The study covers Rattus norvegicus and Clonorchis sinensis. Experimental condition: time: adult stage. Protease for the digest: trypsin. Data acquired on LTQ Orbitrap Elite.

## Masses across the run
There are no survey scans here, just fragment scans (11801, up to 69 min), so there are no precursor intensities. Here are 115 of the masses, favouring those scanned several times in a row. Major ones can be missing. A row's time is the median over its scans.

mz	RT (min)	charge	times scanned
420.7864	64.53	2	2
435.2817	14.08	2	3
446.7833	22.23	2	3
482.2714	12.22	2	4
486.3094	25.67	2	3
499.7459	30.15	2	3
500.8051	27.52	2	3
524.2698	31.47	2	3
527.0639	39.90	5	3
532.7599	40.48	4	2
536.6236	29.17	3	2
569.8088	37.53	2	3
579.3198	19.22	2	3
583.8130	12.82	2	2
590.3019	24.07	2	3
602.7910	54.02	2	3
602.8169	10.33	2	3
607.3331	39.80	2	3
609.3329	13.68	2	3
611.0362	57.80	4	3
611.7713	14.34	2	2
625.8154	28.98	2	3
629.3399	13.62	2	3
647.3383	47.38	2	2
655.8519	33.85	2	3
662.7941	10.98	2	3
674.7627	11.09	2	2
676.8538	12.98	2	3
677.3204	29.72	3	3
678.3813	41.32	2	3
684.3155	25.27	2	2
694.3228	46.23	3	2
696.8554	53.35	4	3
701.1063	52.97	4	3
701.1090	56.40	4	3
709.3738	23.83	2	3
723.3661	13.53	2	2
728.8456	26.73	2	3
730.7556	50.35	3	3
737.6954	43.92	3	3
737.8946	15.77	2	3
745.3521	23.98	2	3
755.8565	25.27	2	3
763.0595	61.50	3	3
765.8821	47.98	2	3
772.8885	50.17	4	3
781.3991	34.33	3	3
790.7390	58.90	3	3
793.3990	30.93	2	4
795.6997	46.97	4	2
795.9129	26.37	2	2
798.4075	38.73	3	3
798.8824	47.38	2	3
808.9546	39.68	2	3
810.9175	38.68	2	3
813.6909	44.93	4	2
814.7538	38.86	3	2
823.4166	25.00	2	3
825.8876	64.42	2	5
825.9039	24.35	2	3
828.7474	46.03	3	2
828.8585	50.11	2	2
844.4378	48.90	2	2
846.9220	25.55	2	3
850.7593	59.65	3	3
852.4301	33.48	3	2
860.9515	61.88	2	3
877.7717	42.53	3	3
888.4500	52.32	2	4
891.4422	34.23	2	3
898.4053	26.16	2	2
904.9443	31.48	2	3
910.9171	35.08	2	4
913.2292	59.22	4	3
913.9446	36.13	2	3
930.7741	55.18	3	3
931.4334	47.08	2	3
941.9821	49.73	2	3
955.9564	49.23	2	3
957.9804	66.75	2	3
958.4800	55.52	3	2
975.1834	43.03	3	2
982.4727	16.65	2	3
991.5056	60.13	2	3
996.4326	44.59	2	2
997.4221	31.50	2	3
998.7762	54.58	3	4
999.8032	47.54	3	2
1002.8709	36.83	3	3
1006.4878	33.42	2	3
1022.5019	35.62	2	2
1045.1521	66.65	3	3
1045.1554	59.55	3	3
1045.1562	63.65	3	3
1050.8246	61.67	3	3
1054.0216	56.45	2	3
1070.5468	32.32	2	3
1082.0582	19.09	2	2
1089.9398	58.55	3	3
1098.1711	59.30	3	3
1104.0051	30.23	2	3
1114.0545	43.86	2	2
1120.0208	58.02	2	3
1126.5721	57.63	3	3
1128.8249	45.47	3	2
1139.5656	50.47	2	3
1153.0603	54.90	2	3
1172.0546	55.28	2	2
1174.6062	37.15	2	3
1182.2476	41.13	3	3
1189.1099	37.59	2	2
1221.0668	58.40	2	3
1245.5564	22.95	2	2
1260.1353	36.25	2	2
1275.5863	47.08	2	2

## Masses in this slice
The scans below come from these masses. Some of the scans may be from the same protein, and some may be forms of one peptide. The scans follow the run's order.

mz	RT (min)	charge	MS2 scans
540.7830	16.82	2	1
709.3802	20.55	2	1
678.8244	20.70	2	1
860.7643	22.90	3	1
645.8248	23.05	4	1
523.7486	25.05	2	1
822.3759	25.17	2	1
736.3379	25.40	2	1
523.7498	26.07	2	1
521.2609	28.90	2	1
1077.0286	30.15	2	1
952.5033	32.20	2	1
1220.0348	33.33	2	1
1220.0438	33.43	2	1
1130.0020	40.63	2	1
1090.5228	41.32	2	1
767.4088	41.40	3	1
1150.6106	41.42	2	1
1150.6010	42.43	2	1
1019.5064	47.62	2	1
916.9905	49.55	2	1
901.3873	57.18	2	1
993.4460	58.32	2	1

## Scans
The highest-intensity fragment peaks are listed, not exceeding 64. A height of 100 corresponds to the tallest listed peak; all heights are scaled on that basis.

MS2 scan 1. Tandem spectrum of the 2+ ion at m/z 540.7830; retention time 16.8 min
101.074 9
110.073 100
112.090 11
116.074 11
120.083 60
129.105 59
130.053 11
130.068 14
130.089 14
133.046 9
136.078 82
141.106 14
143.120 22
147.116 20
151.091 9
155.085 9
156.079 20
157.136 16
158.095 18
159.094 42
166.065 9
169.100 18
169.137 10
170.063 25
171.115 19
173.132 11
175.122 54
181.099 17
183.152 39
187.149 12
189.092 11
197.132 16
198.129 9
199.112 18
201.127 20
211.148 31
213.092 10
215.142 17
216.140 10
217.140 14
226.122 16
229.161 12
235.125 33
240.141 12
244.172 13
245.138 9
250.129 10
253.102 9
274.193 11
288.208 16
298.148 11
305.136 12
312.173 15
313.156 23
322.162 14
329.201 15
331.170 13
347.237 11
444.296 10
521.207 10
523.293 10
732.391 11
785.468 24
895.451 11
Peak identities: none
Rank 1: unknown

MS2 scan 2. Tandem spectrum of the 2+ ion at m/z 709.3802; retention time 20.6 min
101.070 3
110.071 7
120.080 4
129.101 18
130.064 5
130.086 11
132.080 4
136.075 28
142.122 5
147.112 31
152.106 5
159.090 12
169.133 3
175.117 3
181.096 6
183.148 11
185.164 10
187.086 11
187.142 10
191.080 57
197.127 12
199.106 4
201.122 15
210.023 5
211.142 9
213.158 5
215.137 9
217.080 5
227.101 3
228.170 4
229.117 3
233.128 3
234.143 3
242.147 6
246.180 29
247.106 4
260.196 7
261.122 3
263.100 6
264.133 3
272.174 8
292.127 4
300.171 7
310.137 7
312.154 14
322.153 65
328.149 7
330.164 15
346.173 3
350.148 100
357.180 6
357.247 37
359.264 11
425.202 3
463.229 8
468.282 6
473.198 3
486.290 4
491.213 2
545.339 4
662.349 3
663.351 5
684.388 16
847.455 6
Peak identities: y1+ 147.11, y2+ 260.20, y3+ 357.25, y4+ 486.29, y6+ 684.39, y7+ 847.46, b2+ 215.14, b3+ 330.16, y1-H2O+ 129.10, y1-NH3+ 130.09, y4-H2O+ 468.28, b2-H2O+ 197.13, b3-H2O+ 312.15, a2+ 187.14, internal-PTE-H2O 310.14, internal-PTE 328.15, internal-PTEP 425.20, internal-YPTE 491.21, Q immonium 101.07, Y immonium 136.08
Rank 1: LTDIQYPTEPLK (prob. 99%)
Source protein: Basement membrane-specific heparan sulfate proteoglycan core protein (CLF_102536, G7YN43)

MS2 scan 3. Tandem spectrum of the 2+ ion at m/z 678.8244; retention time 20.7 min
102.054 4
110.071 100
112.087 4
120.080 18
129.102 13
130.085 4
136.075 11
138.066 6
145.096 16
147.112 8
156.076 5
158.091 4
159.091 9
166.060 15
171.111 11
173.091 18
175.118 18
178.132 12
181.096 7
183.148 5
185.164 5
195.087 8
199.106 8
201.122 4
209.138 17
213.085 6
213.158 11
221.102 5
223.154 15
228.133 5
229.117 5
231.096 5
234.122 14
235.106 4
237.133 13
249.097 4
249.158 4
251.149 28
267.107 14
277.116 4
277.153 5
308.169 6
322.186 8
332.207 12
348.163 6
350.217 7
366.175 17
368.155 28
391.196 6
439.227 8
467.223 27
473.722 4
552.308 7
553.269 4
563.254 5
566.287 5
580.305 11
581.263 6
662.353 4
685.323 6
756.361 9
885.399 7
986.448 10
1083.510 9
Peak identities: y1+ 175.12, y2+ 322.19, y5+ 685.32, y6+ 756.36, y7+ 885.40, y8+ 986.45, y9+ 1083.51, b2+ 173.09, y1-NH3+ 158.09, y4-NH3+ 581.26, a2+ 145.10, E immonium 102.05, R-NH3 immonium 112.09, F immonium 120.08
Rank 1: TATPTEASFEFR (prob. 99%)
Source protein: Basement membrane-specific heparan sulfate proteoglycan core protein (CLF_102536, G7YN43)

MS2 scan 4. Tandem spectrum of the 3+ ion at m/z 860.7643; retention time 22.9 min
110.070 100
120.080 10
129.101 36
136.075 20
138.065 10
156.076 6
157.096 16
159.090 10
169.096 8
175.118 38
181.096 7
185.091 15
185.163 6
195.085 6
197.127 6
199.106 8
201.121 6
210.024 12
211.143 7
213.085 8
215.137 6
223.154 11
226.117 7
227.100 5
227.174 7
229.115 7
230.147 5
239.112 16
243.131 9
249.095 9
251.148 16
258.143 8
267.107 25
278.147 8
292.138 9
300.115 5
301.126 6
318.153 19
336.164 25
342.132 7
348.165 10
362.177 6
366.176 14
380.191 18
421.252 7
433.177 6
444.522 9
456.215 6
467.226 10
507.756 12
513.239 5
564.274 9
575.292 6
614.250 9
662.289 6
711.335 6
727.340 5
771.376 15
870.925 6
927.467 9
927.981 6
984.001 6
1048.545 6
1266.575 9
Peak identities: y1+ 175.12, y6+ 771.38, y7+ 927.47, y8++ 507.76, y15++ 870.93, y17++ 984.00, y18++ 1048.55, b2+ 185.09, b5+ 614.25, b6+ 727.34, y11-NH3+ 1266.58, a2+ 157.10, internal-HEI-H2O 362.18, internal-HEI 380.19, internal-DSRP 456.22, internal-PGDSR 513.24, H immonium 110.07, Y immonium 136.08, W immonium 159.09
Rank 1: SPYHEIIVETKPGDSRPPWTDR (prob. 90%)
Source protein: Basement membrane-specific heparan sulfate proteoglycan core protein (CLF_102536, G7YN43)

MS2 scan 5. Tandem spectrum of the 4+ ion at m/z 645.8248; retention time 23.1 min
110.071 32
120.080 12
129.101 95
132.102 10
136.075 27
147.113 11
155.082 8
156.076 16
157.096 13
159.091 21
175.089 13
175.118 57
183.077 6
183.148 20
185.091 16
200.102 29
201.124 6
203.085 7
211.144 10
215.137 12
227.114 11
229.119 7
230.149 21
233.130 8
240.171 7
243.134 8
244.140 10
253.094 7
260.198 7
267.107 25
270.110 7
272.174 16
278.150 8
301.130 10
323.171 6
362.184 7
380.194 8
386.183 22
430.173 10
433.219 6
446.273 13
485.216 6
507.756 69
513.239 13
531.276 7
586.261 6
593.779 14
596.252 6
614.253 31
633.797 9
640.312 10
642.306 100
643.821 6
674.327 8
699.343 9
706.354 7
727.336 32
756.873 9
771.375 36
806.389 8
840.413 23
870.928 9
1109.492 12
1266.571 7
The same neutral mass as scan 4, at another charge and at about the same time. Shared peaks include that scan's b2+, b5+, b6+, y1+, y6+, y8++ and y15++.
Peak identities: y1+ 175.12, y5+ 674.33, y6+ 771.38, y8++ 507.76, y10++ 593.78, y11++ 642.31, y12++ 706.35, y13++ 756.87, y15++ 870.93, b2+ 185.09, b4+ 485.22, b5+ 614.25, b6+ 727.34, b7+ 840.41, y11-NH3+ 1266.57, y11-NH3++ 633.80, a2+ 157.10, a5+ 586.26, a6+ 699.34, internal-PG 155.08, internal-VE-CO 201.12, internal-EI-CO 215.14, internal-VE 229.12, internal-TK 230.15, internal-EI 243.13, internal-SR 244.14, internal-HE 267.11, internal-YH 301.13, internal-YHE 430.17, internal-PGDSR 513.24, H immonium 110.07, Y immonium 136.08, W immonium 159.09
Rank 1: SPYHEIIVETKPGDSRPPWTDR (prob. 99%)
Source protein: Basement membrane-specific heparan sulfate proteoglycan core protein (CLF_102536, G7YN43)

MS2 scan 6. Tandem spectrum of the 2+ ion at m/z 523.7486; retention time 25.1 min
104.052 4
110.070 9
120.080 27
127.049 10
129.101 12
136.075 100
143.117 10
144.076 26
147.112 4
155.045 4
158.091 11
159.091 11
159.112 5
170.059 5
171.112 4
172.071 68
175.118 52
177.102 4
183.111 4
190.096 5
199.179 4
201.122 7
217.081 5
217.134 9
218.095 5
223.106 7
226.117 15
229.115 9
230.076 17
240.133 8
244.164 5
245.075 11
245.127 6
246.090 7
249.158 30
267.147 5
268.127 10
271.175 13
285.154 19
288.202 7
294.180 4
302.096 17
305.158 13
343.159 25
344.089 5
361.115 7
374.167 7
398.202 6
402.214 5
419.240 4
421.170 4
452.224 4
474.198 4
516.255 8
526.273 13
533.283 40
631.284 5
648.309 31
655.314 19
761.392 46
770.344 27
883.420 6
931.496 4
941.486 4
Peak identities: y1+ 175.12, y4+ 526.27, y5+ 655.31, y6+ 770.34, y7+ 883.42, y1-NH3+ 158.09, y2-NH3+ 305.16, y3-NH3+ 452.22, b3-H2O+ 374.17, a2+ 249.16, internal-DEG 302.10, F immonium 120.08, Y immonium 136.08
Rank 1: YIDEGFFR (prob. 99%)
Source protein: Basement membrane-specific heparan sulfate proteoglycan core protein (CLF_102536, G7YN43)

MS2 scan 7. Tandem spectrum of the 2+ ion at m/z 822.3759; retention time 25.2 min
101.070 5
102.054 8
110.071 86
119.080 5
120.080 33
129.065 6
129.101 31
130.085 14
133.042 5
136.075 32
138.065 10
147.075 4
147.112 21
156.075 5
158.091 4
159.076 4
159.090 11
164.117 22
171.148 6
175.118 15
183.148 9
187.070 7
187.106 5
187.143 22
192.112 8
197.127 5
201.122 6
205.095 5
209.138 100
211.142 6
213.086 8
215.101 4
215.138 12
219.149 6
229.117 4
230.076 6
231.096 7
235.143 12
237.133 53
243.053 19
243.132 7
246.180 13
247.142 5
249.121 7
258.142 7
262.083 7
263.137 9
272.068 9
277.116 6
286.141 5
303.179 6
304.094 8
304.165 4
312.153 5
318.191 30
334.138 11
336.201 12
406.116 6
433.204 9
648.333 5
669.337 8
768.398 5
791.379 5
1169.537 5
Peak identities: y1+ 175.12, y2+ 304.17, y7+ 791.38, b2+ 215.14, y1-NH3+ 158.09, b2-H2O+ 197.13, a2+ 187.14, E immonium 102.05, C(cam) immonium 133.04, Y immonium 136.08
Rank 1: TLTC(+57.02)YVDEISTGER (prob. 35%)
Source protein: Basement membrane-specific heparan sulfate proteoglycan core protein (CLF_102536, G7YN43), if the peptide is right

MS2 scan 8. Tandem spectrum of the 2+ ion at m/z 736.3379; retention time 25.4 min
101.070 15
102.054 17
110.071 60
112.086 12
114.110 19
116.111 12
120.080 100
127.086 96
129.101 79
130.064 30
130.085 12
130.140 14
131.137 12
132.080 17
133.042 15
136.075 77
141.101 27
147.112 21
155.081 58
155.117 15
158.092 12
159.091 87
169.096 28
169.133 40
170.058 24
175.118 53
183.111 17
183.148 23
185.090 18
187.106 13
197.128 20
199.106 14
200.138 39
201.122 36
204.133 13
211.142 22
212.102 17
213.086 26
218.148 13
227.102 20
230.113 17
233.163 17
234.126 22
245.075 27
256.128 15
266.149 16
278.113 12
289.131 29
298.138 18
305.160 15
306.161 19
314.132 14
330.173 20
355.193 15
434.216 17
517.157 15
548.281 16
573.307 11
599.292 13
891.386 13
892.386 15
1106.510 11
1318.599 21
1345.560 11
Peak identities: none
Rank 1: unassigned

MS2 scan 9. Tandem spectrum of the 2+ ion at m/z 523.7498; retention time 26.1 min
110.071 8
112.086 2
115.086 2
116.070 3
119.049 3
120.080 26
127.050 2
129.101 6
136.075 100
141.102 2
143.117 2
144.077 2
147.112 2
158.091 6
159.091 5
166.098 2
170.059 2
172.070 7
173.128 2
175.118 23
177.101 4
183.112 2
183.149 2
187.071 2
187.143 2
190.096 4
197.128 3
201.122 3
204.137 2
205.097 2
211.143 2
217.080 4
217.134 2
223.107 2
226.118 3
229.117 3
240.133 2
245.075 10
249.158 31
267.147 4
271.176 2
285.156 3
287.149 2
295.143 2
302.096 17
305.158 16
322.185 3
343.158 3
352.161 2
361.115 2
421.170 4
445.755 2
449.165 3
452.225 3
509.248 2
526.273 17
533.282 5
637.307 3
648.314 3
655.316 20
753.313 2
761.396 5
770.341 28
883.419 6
The same precursor as scan 6. The peaks in common include scan 6's y1+, y4+, y5+, y6+ and y7+.
Peak identities: y1+ 175.12, y2+ 322.19, y4+ 526.27, y5+ 655.32, y6+ 770.34, y7+ 883.42, y1-NH3+ 158.09, y2-NH3+ 305.16, y3-NH3+ 452.23, y4-NH3+ 509.25, y5-H2O+ 637.31, y6-NH3+ 753.31, a2+ 249.16, internal-GF-CO 177.10, internal-EG 187.07, internal-ID-CO 201.12, internal-GF 205.10, internal-DE-CO 217.08, internal-ID 229.12, internal-DE 245.08, internal-FF-CO 267.15, internal-FF 295.14, internal-DEG 302.10, internal-GFF 352.16, internal-DEGF 449.17, R-NH3 immonium 112.09, F immonium 120.08, Y immonium 136.08
Rank 1: YIDEGFFR (prob. 99%)
Source protein: Basement membrane-specific heparan sulfate proteoglycan core protein (CLF_102536, G7YN43)

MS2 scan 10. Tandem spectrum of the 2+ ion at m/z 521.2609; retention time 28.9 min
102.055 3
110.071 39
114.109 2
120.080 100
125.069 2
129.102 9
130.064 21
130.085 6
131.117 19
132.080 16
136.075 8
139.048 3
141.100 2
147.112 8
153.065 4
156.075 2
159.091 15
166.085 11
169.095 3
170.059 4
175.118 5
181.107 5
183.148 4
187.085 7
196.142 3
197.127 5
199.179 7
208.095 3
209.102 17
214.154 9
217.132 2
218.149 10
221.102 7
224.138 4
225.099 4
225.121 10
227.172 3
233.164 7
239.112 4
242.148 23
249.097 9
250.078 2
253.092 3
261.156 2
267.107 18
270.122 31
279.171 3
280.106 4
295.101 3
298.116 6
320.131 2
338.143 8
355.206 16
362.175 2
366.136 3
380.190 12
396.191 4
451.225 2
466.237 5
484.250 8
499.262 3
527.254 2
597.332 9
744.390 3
Peak identities: y1+ 147.11, y2+ 218.15, y3+ 355.21, y4+ 484.25, y5+ 597.33, b2+ 298.12, y1-H2O+ 129.10, y1-NH3+ 130.09, y4-H2O+ 466.24, b2-H2O+ 280.11, a2+ 270.12, internal-HA-CO 181.11, internal-HA 209.10, internal-EH-CO 239.11, internal-EH-H2O 249.10, internal-EH 267.11, internal-EHA-H2O 320.13, internal-EHA 338.14, internal-LEH 380.19, internal-LEHA 451.23, internal-FLEH 527.25, E immonium 102.06, H immonium 110.07, F immonium 120.08, W immonium 159.09
Rank 1: (-17.03)-QWFLEHAK (prob. 99%)
Source protein: Glucose-6-phosphate isomerase (CLF_111059, H2KV24)

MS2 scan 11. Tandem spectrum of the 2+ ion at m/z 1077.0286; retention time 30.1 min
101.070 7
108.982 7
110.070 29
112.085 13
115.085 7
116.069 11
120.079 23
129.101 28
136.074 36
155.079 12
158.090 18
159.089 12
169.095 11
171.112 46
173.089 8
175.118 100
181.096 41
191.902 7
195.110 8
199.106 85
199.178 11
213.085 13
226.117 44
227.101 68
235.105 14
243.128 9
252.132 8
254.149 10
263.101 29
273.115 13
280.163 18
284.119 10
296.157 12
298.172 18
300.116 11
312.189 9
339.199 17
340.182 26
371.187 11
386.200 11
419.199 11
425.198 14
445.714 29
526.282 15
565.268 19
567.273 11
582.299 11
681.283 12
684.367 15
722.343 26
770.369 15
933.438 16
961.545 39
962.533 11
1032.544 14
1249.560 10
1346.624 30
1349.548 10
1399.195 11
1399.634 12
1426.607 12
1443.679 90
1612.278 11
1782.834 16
Peak identities: y1+ 175.12, y4+ 582.30, y6+ 770.37, y7+ 933.44, y10+ 1249.56, y11+ 1346.62, y12+ 1443.68, y12++ 722.34, y15+ 1782.83, b2+ 173.09, b4+ 371.19, y1-NH3+ 158.09, y4-NH3+ 565.27, b2-H2O+ 155.08, b3-H2O+ 252.13, internal-PTP 296.16, internal-PEL 340.18, internal-PTPE 425.20, Q immonium 101.07, R-NH3 immonium 112.09, F immonium 120.08, Y immonium 136.07
Rank 1: ATPTPELPPTQSYTSPYFR (prob. 90%)
Source protein: Basement membrane-specific heparan sulfate proteoglycan core protein (CLF_102536, G7YN43)

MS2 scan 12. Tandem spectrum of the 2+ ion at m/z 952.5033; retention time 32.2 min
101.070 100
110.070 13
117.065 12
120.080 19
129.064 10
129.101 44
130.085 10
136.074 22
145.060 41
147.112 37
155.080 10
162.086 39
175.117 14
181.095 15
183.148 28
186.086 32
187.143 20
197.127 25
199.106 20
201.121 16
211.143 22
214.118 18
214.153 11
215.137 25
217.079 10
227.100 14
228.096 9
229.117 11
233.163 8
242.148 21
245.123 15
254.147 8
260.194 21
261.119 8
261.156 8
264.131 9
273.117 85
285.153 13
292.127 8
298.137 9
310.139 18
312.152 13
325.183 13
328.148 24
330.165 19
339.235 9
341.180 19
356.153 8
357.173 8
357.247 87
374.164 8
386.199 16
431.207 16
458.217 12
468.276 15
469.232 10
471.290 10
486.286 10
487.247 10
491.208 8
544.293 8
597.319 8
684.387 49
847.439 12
Against scan 2, the neutral mass is about 486.25 Da heavier. The peaks in common include that scan's y1+, y2+, y3+, y4+ and y6+.
Peak identities: y1+ 147.11, y2+ 260.19, y3+ 357.25, y4+ 486.29, y6+ 684.39, b2+ 145.06, b3+ 273.12, b4+ 386.20, b5+ 487.25, y1-H2O+ 129.10, y1-NH3+ 130.09, y3-H2O+ 339.24, y4-H2O+ 468.28, b5-H2O+ 469.23, a2+ 117.07, a3+ 245.12, internal-PTE-H2O 310.14, internal-LTD-H2O 312.15, internal-PTE 328.15, internal-LTD 330.17, internal-DIQ 357.17, internal-TLTD 431.21, internal-YPTE 491.21, Q immonium 101.07, Y immonium 136.07
Rank 1: SGQLTLTDIQYPTEPLK (prob. 99%)
Source protein: Basement membrane-specific heparan sulfate proteoglycan core protein (CLF_102536, G7YN43)

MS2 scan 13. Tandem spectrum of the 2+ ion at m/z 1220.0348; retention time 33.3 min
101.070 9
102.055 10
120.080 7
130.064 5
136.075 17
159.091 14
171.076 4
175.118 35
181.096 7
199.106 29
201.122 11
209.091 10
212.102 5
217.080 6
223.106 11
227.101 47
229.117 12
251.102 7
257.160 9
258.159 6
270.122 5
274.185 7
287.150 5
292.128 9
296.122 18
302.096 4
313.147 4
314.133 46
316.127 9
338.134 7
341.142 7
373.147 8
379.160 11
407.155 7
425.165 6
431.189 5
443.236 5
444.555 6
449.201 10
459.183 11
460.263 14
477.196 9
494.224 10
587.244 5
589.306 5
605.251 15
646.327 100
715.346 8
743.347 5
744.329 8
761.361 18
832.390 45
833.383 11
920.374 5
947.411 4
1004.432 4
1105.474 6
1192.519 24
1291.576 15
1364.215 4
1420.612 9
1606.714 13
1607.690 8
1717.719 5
Peak identities: y1+ 175.12, y2+ 274.19, y3+ 460.26, y4+ 589.31, y5+ 646.33, y6+ 761.36, y7+ 832.39, y8+ 947.41, y9+ 1004.43, y10+ 1105.47, y11+ 1192.52, y12+ 1291.58, y13+ 1420.61, y14+ 1606.71, b2+ 229.12, b7+ 833.38, b14+ 1607.69, y2-NH3+ 257.16, y3-NH3+ 443.24, y6-H2O+ 743.35, y6-NH3+ 744.33, y15-NH3+ 1717.72, a2+ 201.12, internal-EP-CO 199.11, internal-EP-H2O 209.09, internal-ES 217.08, internal-SY-CO 223.11, internal-EP 227.10, internal-SY 251.10, internal-YQ 292.13, internal-PES-H2O 296.12, internal-DAN(+0.98) 302.10, internal-PES 314.13, internal-WE 316.13, internal-GEW 373.15, internal-SYQ 379.16, internal-PESY 477.20, internal-PESYQ 605.25, Q immonium 101.07, E immonium 102.06, Y immonium 136.08, W immonium 159.09
Rank 1: VEPESYQWEVSTGDAN(+0.98)GEWVR (prob. 99%)
Source protein: Basement membrane-specific heparan sulfate proteoglycan core protein (CLF_102536, G7YN43)

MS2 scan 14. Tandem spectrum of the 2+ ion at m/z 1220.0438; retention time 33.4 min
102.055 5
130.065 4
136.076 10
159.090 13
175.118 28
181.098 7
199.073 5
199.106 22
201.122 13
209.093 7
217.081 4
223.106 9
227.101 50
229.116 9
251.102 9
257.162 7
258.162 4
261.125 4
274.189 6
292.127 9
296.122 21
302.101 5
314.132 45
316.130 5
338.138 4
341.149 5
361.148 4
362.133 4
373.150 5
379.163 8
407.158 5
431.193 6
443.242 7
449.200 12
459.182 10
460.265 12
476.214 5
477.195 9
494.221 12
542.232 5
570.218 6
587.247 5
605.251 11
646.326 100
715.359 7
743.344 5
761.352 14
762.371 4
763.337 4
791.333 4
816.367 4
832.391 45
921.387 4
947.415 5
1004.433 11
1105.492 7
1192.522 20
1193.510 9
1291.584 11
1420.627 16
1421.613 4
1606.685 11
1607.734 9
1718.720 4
The same precursor as scan 13 and at about the same time. Shared peaks include that scan's y7+, y8+, y9+, y10+, y11+, y12+, y13+ and y14+.
Peak identities: y1+ 175.12, y2+ 274.19, y3+ 460.27, y5+ 646.33, y6+ 761.35, y7+ 832.39, y8+ 947.42, y9+ 1004.43, y10+ 1105.49, y11+ 1192.52, y12+ 1291.58, y13+ 1420.63, y14+ 1606.69, b2+ 229.12, y2-NH3+ 257.16, y3-NH3+ 443.24, y6-H2O+ 743.34, a2+ 201.12, internal-EP-CO 199.11, internal-ES 217.08, internal-SY-CO 223.11, internal-EP 227.10, internal-SY 251.10, internal-YQ 292.13, internal-PES-H2O 296.12, internal-PES 314.13, internal-WE 316.13, internal-GEW 373.15, internal-PESY 477.20, internal-PESYQ 605.25, internal-PESYQW 791.33, E immonium 102.06, Y immonium 136.08, W immonium 159.09
Rank 1: VEPESYQWEVSTGDAN(+0.98)GEWVR (prob. 99%)
Source protein: Basement membrane-specific heparan sulfate proteoglycan core protein (CLF_102536, G7YN43)

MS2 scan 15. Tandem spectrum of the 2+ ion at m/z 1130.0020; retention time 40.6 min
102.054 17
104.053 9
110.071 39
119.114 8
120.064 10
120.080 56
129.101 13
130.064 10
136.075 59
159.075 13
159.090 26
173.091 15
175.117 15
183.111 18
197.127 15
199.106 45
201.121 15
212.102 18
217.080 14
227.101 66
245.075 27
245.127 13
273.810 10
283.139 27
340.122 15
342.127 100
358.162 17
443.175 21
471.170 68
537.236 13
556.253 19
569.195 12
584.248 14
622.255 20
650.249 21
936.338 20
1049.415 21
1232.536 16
Peak identities: none
Rank 1: no reliable match

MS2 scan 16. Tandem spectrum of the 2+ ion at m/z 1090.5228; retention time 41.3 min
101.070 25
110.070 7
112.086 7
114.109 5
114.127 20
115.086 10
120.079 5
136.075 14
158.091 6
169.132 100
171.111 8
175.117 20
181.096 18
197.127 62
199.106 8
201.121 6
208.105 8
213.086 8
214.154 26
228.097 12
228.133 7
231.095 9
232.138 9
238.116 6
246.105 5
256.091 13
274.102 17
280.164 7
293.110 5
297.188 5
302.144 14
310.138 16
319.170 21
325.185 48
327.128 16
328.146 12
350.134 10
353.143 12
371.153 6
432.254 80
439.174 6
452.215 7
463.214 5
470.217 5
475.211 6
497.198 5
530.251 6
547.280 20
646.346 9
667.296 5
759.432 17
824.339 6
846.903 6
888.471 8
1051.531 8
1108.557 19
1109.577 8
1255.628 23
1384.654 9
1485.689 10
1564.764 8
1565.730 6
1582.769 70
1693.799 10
Peak identities: y1+ 175.12, y2+ 232.14, y3+ 319.17, y4+ 432.25, y5+ 547.28, y6+ 646.35, y7+ 759.43, y8+ 888.47, y9+ 1051.53, y10+ 1108.56, y11+ 1255.63, y12+ 1384.65, y14+ 1582.77, b3+ 274.10, b4+ 371.15, b5+ 470.22, y1-NH3+ 158.09, y3-NH3+ 302.14, y5-NH3+ 530.25, y14-H2O+ 1564.76, y14-NH3+ 1565.73, y15-NH3+ 1693.80, y15-H2O++ 846.90, b3-H2O+ 256.09, b4-H2O+ 353.14, b5-H2O+ 452.22, a3+ 246.11, internal-PV-CO 169.13, internal-TP-CO 171.11, internal-TP-H2O 181.10, internal-PV 197.13, internal-TP 199.11, internal-IS 201.12, internal-TE-H2O 213.09, internal-VQ 228.13, internal-TE 231.10, internal-YE 293.11, internal-PTE-H2O 310.14, internal-PVQ 325.19, internal-PTE 328.15, internal-GYE 350.13, internal-GYEL 463.21, internal-PTEF 475.21, internal-EFGY 497.20, Q immonium 101.07, R-NH3 immonium 112.09, F immonium 120.08, Y immonium 136.08
Rank 1: DGTPVQPTEFGYELVDISGR (prob. 99%)
Source protein: Basement membrane-specific heparan sulfate proteoglycan core protein (CLF_102536, G7YN43)

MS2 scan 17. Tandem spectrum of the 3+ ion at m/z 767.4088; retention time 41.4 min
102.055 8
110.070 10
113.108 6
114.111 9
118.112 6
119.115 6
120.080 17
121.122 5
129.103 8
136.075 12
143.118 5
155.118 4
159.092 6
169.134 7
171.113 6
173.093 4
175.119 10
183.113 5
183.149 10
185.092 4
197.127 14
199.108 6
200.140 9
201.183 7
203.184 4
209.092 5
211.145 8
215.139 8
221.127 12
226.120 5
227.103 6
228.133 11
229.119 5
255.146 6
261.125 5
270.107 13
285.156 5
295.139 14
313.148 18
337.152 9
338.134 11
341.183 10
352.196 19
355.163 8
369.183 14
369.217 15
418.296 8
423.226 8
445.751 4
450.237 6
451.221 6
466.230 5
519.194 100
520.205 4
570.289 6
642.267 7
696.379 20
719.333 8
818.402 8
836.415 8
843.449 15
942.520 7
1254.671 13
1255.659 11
Peak identities: y1+ 175.12, y3+ 369.22, y6+ 696.38, y7+ 843.45, y8+ 942.52, y11+ 1254.67, b2+ 226.12, b3+ 355.16, b8+ 836.42, y2-NH3+ 255.15, y3-NH3+ 352.20, b2-NH3+ 209.09, b3-H2O+ 337.15, b3-NH3+ 338.13, b4-H2O+ 450.24, b4-NH3+ 451.22, b7-H2O+ 719.33, b8-H2O+ 818.40, internal-PGD 270.11, internal-PSQ-H2O 295.14, internal-PSQ 313.15, internal-PGDVP 466.23, E immonium 102.06, F immonium 120.08
Rank 1: QPEIPGDVPIPSQVFPVMPPR (prob. 90%)
Source protein: Basement membrane-specific heparan sulfate proteoglycan core protein (CLF_102536, G7YN43)

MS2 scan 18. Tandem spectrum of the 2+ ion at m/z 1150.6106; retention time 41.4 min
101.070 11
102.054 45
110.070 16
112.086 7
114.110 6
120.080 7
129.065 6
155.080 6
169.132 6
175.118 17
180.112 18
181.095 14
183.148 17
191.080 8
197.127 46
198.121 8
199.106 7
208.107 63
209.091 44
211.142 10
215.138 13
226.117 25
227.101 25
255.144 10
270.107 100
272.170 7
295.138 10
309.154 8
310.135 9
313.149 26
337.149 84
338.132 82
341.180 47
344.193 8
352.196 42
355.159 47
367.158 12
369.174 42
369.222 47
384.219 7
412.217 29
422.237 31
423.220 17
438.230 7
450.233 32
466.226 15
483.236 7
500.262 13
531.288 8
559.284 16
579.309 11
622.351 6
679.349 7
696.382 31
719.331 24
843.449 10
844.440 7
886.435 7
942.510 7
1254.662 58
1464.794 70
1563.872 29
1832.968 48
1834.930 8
The same neutral mass as scan 17, at another charge and at about the same time. The peaks in common include scan 17's b2+, b3+, y1+, y3+, y6+, y7+, y8+ and y11+.
Peak identities: y1+ 175.12, y2+ 272.17, y3+ 369.22, y4+ 500.26, y6+ 696.38, y7+ 843.45, y8+ 942.51, y10++ 579.31, y11+ 1254.66, y13+ 1464.79, y14+ 1563.87, y17+ 1832.97, b2+ 226.12, b3+ 355.16, y2-NH3+ 255.14, y3-NH3+ 352.20, y4-NH3+ 483.24, y6-NH3+ 679.35, b2-H2O+ 208.11, b2-NH3+ 209.09, b3-H2O+ 337.15, b3-NH3+ 338.13, b4-H2O+ 450.23, b7-H2O+ 719.33, a1+ 101.07, a2+ 198.12, internal-PG 155.08, internal-VP-CO 169.13, internal-IP-CO 183.15, internal-VP 197.13, internal-PE-CO 199.11, internal-IP 211.14, internal-PE 227.10, internal-PGD 270.11, internal-PSQ-H2O 295.14, internal-PSQ 313.15, internal-VFP 344.19, internal-PGDV 369.17, internal-PSQV 412.22, internal-PGDVP 466.23, internal-PSQVF 559.28, internal-PIPSQV 622.35, E immonium 102.05, R-NH3 immonium 112.09, F immonium 120.08
Rank 1: QPEIPGDVPIPSQVFPVMPPR (prob. 99%)
Source protein: Basement membrane-specific heparan sulfate proteoglycan core protein (CLF_102536, G7YN43)

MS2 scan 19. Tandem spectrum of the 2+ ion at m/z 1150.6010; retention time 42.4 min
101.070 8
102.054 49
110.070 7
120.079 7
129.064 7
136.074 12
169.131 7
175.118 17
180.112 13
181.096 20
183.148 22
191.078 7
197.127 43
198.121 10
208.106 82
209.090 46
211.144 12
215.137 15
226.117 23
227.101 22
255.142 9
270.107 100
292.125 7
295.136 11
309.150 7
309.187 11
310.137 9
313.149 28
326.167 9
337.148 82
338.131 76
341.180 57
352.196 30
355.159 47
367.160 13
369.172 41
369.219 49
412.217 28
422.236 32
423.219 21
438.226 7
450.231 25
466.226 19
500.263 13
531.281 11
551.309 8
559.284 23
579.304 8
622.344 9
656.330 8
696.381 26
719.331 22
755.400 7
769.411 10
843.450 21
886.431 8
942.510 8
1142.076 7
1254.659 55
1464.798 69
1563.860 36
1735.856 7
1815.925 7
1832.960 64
The same neutral mass as scan 17, in a different charge state. The peaks in common include scan 17's b2+, b3+, y1+, y3+, y6+, y7+, y8+ and y11+.
Peak identities: y1+ 175.12, y3+ 369.22, y4+ 500.26, y6+ 696.38, y7+ 843.45, y8+ 942.51, y10++ 579.30, y11+ 1254.66, y13+ 1464.80, y14+ 1563.86, y17+ 1832.96, b2+ 226.12, b3+ 355.16, y2-NH3+ 255.14, y3-NH3+ 352.20, y17-NH3+ 1815.93, b2-H2O+ 208.11, b2-NH3+ 209.09, b3-H2O+ 337.15, b3-NH3+ 338.13, b4-H2O+ 450.23, b7-H2O+ 719.33, a1+ 101.07, a2+ 198.12, internal-VP-CO 169.13, internal-IP-CO 183.15, internal-VP 197.13, internal-IP 211.14, internal-PE 227.10, internal-PGD 270.11, internal-PSQ-H2O 295.14, internal-PSQ 313.15, internal-PGDV 369.17, internal-PSQV 412.22, internal-PGDVP 466.23, internal-PSQVF 559.28, E immonium 102.05, F immonium 120.08
Rank 1: QPEIPGDVPIPSQVFPVMPPR (prob. 99%)
Source protein: Basement membrane-specific heparan sulfate proteoglycan core protein (CLF_102536, G7YN43)

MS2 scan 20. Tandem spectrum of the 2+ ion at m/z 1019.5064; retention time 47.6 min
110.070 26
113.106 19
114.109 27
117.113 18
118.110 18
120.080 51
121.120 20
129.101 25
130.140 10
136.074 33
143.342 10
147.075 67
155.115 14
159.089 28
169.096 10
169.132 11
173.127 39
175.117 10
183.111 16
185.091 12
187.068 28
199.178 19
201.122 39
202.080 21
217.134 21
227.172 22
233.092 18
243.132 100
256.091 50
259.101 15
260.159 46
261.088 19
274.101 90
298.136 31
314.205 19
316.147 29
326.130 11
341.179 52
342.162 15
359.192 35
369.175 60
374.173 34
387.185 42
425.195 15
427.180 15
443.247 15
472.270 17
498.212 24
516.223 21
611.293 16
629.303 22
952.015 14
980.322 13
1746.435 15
Peak identities: none
Rank 1: unidentified

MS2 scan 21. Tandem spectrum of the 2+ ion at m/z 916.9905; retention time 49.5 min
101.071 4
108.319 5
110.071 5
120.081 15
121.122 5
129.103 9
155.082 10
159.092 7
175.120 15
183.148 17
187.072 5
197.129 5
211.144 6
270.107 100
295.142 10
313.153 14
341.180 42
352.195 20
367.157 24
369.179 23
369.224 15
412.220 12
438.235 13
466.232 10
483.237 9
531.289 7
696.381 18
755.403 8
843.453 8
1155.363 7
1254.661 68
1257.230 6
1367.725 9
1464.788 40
Relative to scan 19, this peptide measures about 467.22 Da lighter. The peaks in common include that scan's y1+, y3+, y6+, y7+, y11+ and y13+.
Peak identities: y1+ 175.12, y3+ 369.22, y6+ 696.38, y7+ 843.45, y11+ 1254.66, y12+ 1367.73, y13+ 1464.79, b2+ 155.08, b3+ 270.11, b4+ 369.18, b5+ 466.23, y3-NH3+ 352.20, y4-NH3+ 483.24, a4+ 341.18, a5+ 438.24, internal-PI-CO 183.15, internal-VP 197.13, internal-PI 211.14, internal-PSQV 412.22, Q immonium 101.07, F immonium 120.08
Rank 1: PGDVPIPSQVFPVMPPR (prob. 99%)
Source protein: Basement membrane-specific heparan sulfate proteoglycan core protein (CLF_102536, G7YN43)

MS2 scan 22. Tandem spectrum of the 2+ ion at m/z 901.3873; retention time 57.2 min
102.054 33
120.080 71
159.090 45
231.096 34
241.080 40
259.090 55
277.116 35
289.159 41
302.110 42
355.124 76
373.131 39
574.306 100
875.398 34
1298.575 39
Peak identities: y3+ 289.16, y5+ 574.31, y7+ 875.40, y10+ 1298.58, b2+ 259.09, b3+ 373.13, b2-H2O+ 241.08, b3-H2O+ 355.12, a1+ 102.05, a2+ 231.10, internal-FE 277.12, internal-WD 302.11, F immonium 120.08, W immonium 159.09
Rank 1: EENMFEFWDWVGGR (prob. 90%)
Source protein: Glucose-6-phosphate isomerase (CLF_111059, H2KV24)

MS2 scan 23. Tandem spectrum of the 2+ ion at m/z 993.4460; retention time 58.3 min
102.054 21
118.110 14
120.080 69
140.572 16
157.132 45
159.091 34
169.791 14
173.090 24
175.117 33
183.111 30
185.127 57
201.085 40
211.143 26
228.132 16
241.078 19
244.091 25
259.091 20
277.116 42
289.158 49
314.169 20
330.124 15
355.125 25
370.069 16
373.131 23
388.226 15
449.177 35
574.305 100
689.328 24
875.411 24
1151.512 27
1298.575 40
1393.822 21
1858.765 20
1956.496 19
Against scan 22, the neutral mass is about 184.12 Da heavier. Shared peaks include scan 22's y3+, y5+, y7+ and y10+.
Peak identities: y1+ 175.12, y3+ 289.16, y4+ 388.23, y5+ 574.31, y6+ 689.33, y7+ 875.41, y9+ 1151.51, y10+ 1298.58, b2+ 185.13, b3+ 314.17, a2+ 157.13, internal-AE-CO 173.09, internal-AE 201.09, internal-EE-H2O 241.08, internal-EN 244.09, internal-EE 259.09, internal-FE 277.12, internal-AEE 330.12, internal-EEN 373.13, internal-FWD 449.18, E immonium 102.05, F immonium 120.08, W immonium 159.09
Rank 1: IAEENMFEFWDWVGGR (prob. 99%)
Source protein: Glucose-6-phosphate isomerase (CLF_111059, H2KV24)

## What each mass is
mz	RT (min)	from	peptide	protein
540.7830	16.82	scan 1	unassigned	-
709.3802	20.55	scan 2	LTDIQYPTEPLK	Basement membrane-specific heparan sulfate proteoglycan core protein (G7YN43)
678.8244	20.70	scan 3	TATPTEASFEFR	Basement membrane-specific heparan sulfate proteoglycan core protein (G7YN43)
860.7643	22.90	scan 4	SPYHEIIVETKPGDSRPPWTDR	Basement membrane-specific heparan sulfate proteoglycan core protein (G7YN43)
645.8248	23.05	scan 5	SPYHEIIVETKPGDSRPPWTDR	Basement membrane-specific heparan sulfate proteoglycan core protein (G7YN43)
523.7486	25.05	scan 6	YIDEGFFR	Basement membrane-specific heparan sulfate proteoglycan core protein (G7YN43)
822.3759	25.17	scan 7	TLTC(+57.02)YVDEISTGER (only a guess)	Basement membrane-specific heparan sulfate proteoglycan core protein (G7YN43), if the peptide is right
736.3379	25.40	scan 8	unassigned	-
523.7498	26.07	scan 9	YIDEGFFR	Basement membrane-specific heparan sulfate proteoglycan core protein (G7YN43)
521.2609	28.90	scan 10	(-17.03)-QWFLEHAK	Glucose-6-phosphate isomerase (H2KV24)
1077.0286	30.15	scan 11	ATPTPELPPTQSYTSPYFR	Basement membrane-specific heparan sulfate proteoglycan core protein (G7YN43)
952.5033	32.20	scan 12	SGQLTLTDIQYPTEPLK	Basement membrane-specific heparan sulfate proteoglycan core protein (G7YN43)
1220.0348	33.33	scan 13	VEPESYQWEVSTGDAN(+0.98)GEWVR	Basement membrane-specific heparan sulfate proteoglycan core protein (G7YN43)
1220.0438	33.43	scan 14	VEPESYQWEVSTGDAN(+0.98)GEWVR	Basement membrane-specific heparan sulfate proteoglycan core protein (G7YN43)
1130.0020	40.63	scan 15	unassigned	-
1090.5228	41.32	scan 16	DGTPVQPTEFGYELVDISGR	Basement membrane-specific heparan sulfate proteoglycan core protein (G7YN43)
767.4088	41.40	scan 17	QPEIPGDVPIPSQVFPVMPPR	Basement membrane-specific heparan sulfate proteoglycan core protein (G7YN43)
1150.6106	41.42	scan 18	QPEIPGDVPIPSQVFPVMPPR	Basement membrane-specific heparan sulfate proteoglycan core protein (G7YN43)
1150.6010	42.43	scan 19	QPEIPGDVPIPSQVFPVMPPR	Basement membrane-specific heparan sulfate proteoglycan core protein (G7YN43)
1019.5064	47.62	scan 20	unassigned	-
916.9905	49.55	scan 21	PGDVPIPSQVFPVMPPR	Basement membrane-specific heparan sulfate proteoglycan core protein (G7YN43)
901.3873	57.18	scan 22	EENMFEFWDWVGGR	Glucose-6-phosphate isomerase (H2KV24)
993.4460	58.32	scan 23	IAEENMFEFWDWVGGR	Glucose-6-phosphate isomerase (H2KV24)

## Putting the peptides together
- Scans 2, 3, 4, 5, 6, 9, 11, 12, 13, 14, 16, 17, 18, 19 and 21: 10 peptides of Basement membrane-specific heparan sulfate proteoglycan core protein (CLF_102536, G7YN43). These scans cover residues 6049-6068, 6085-6101, 6127-6148, 6260-6278, 6384-6404, 6496-6516, 6545-6556 and 6660-6667 of its 6814 residues. Scan 7 may belong here too.
- Scans 10, 22 and 23: 3 peptides of Glucose-6-phosphate isomerase (CLF_111059, H2KV24). These scans cover residues 220-227 and 251-266 of its 581 residues.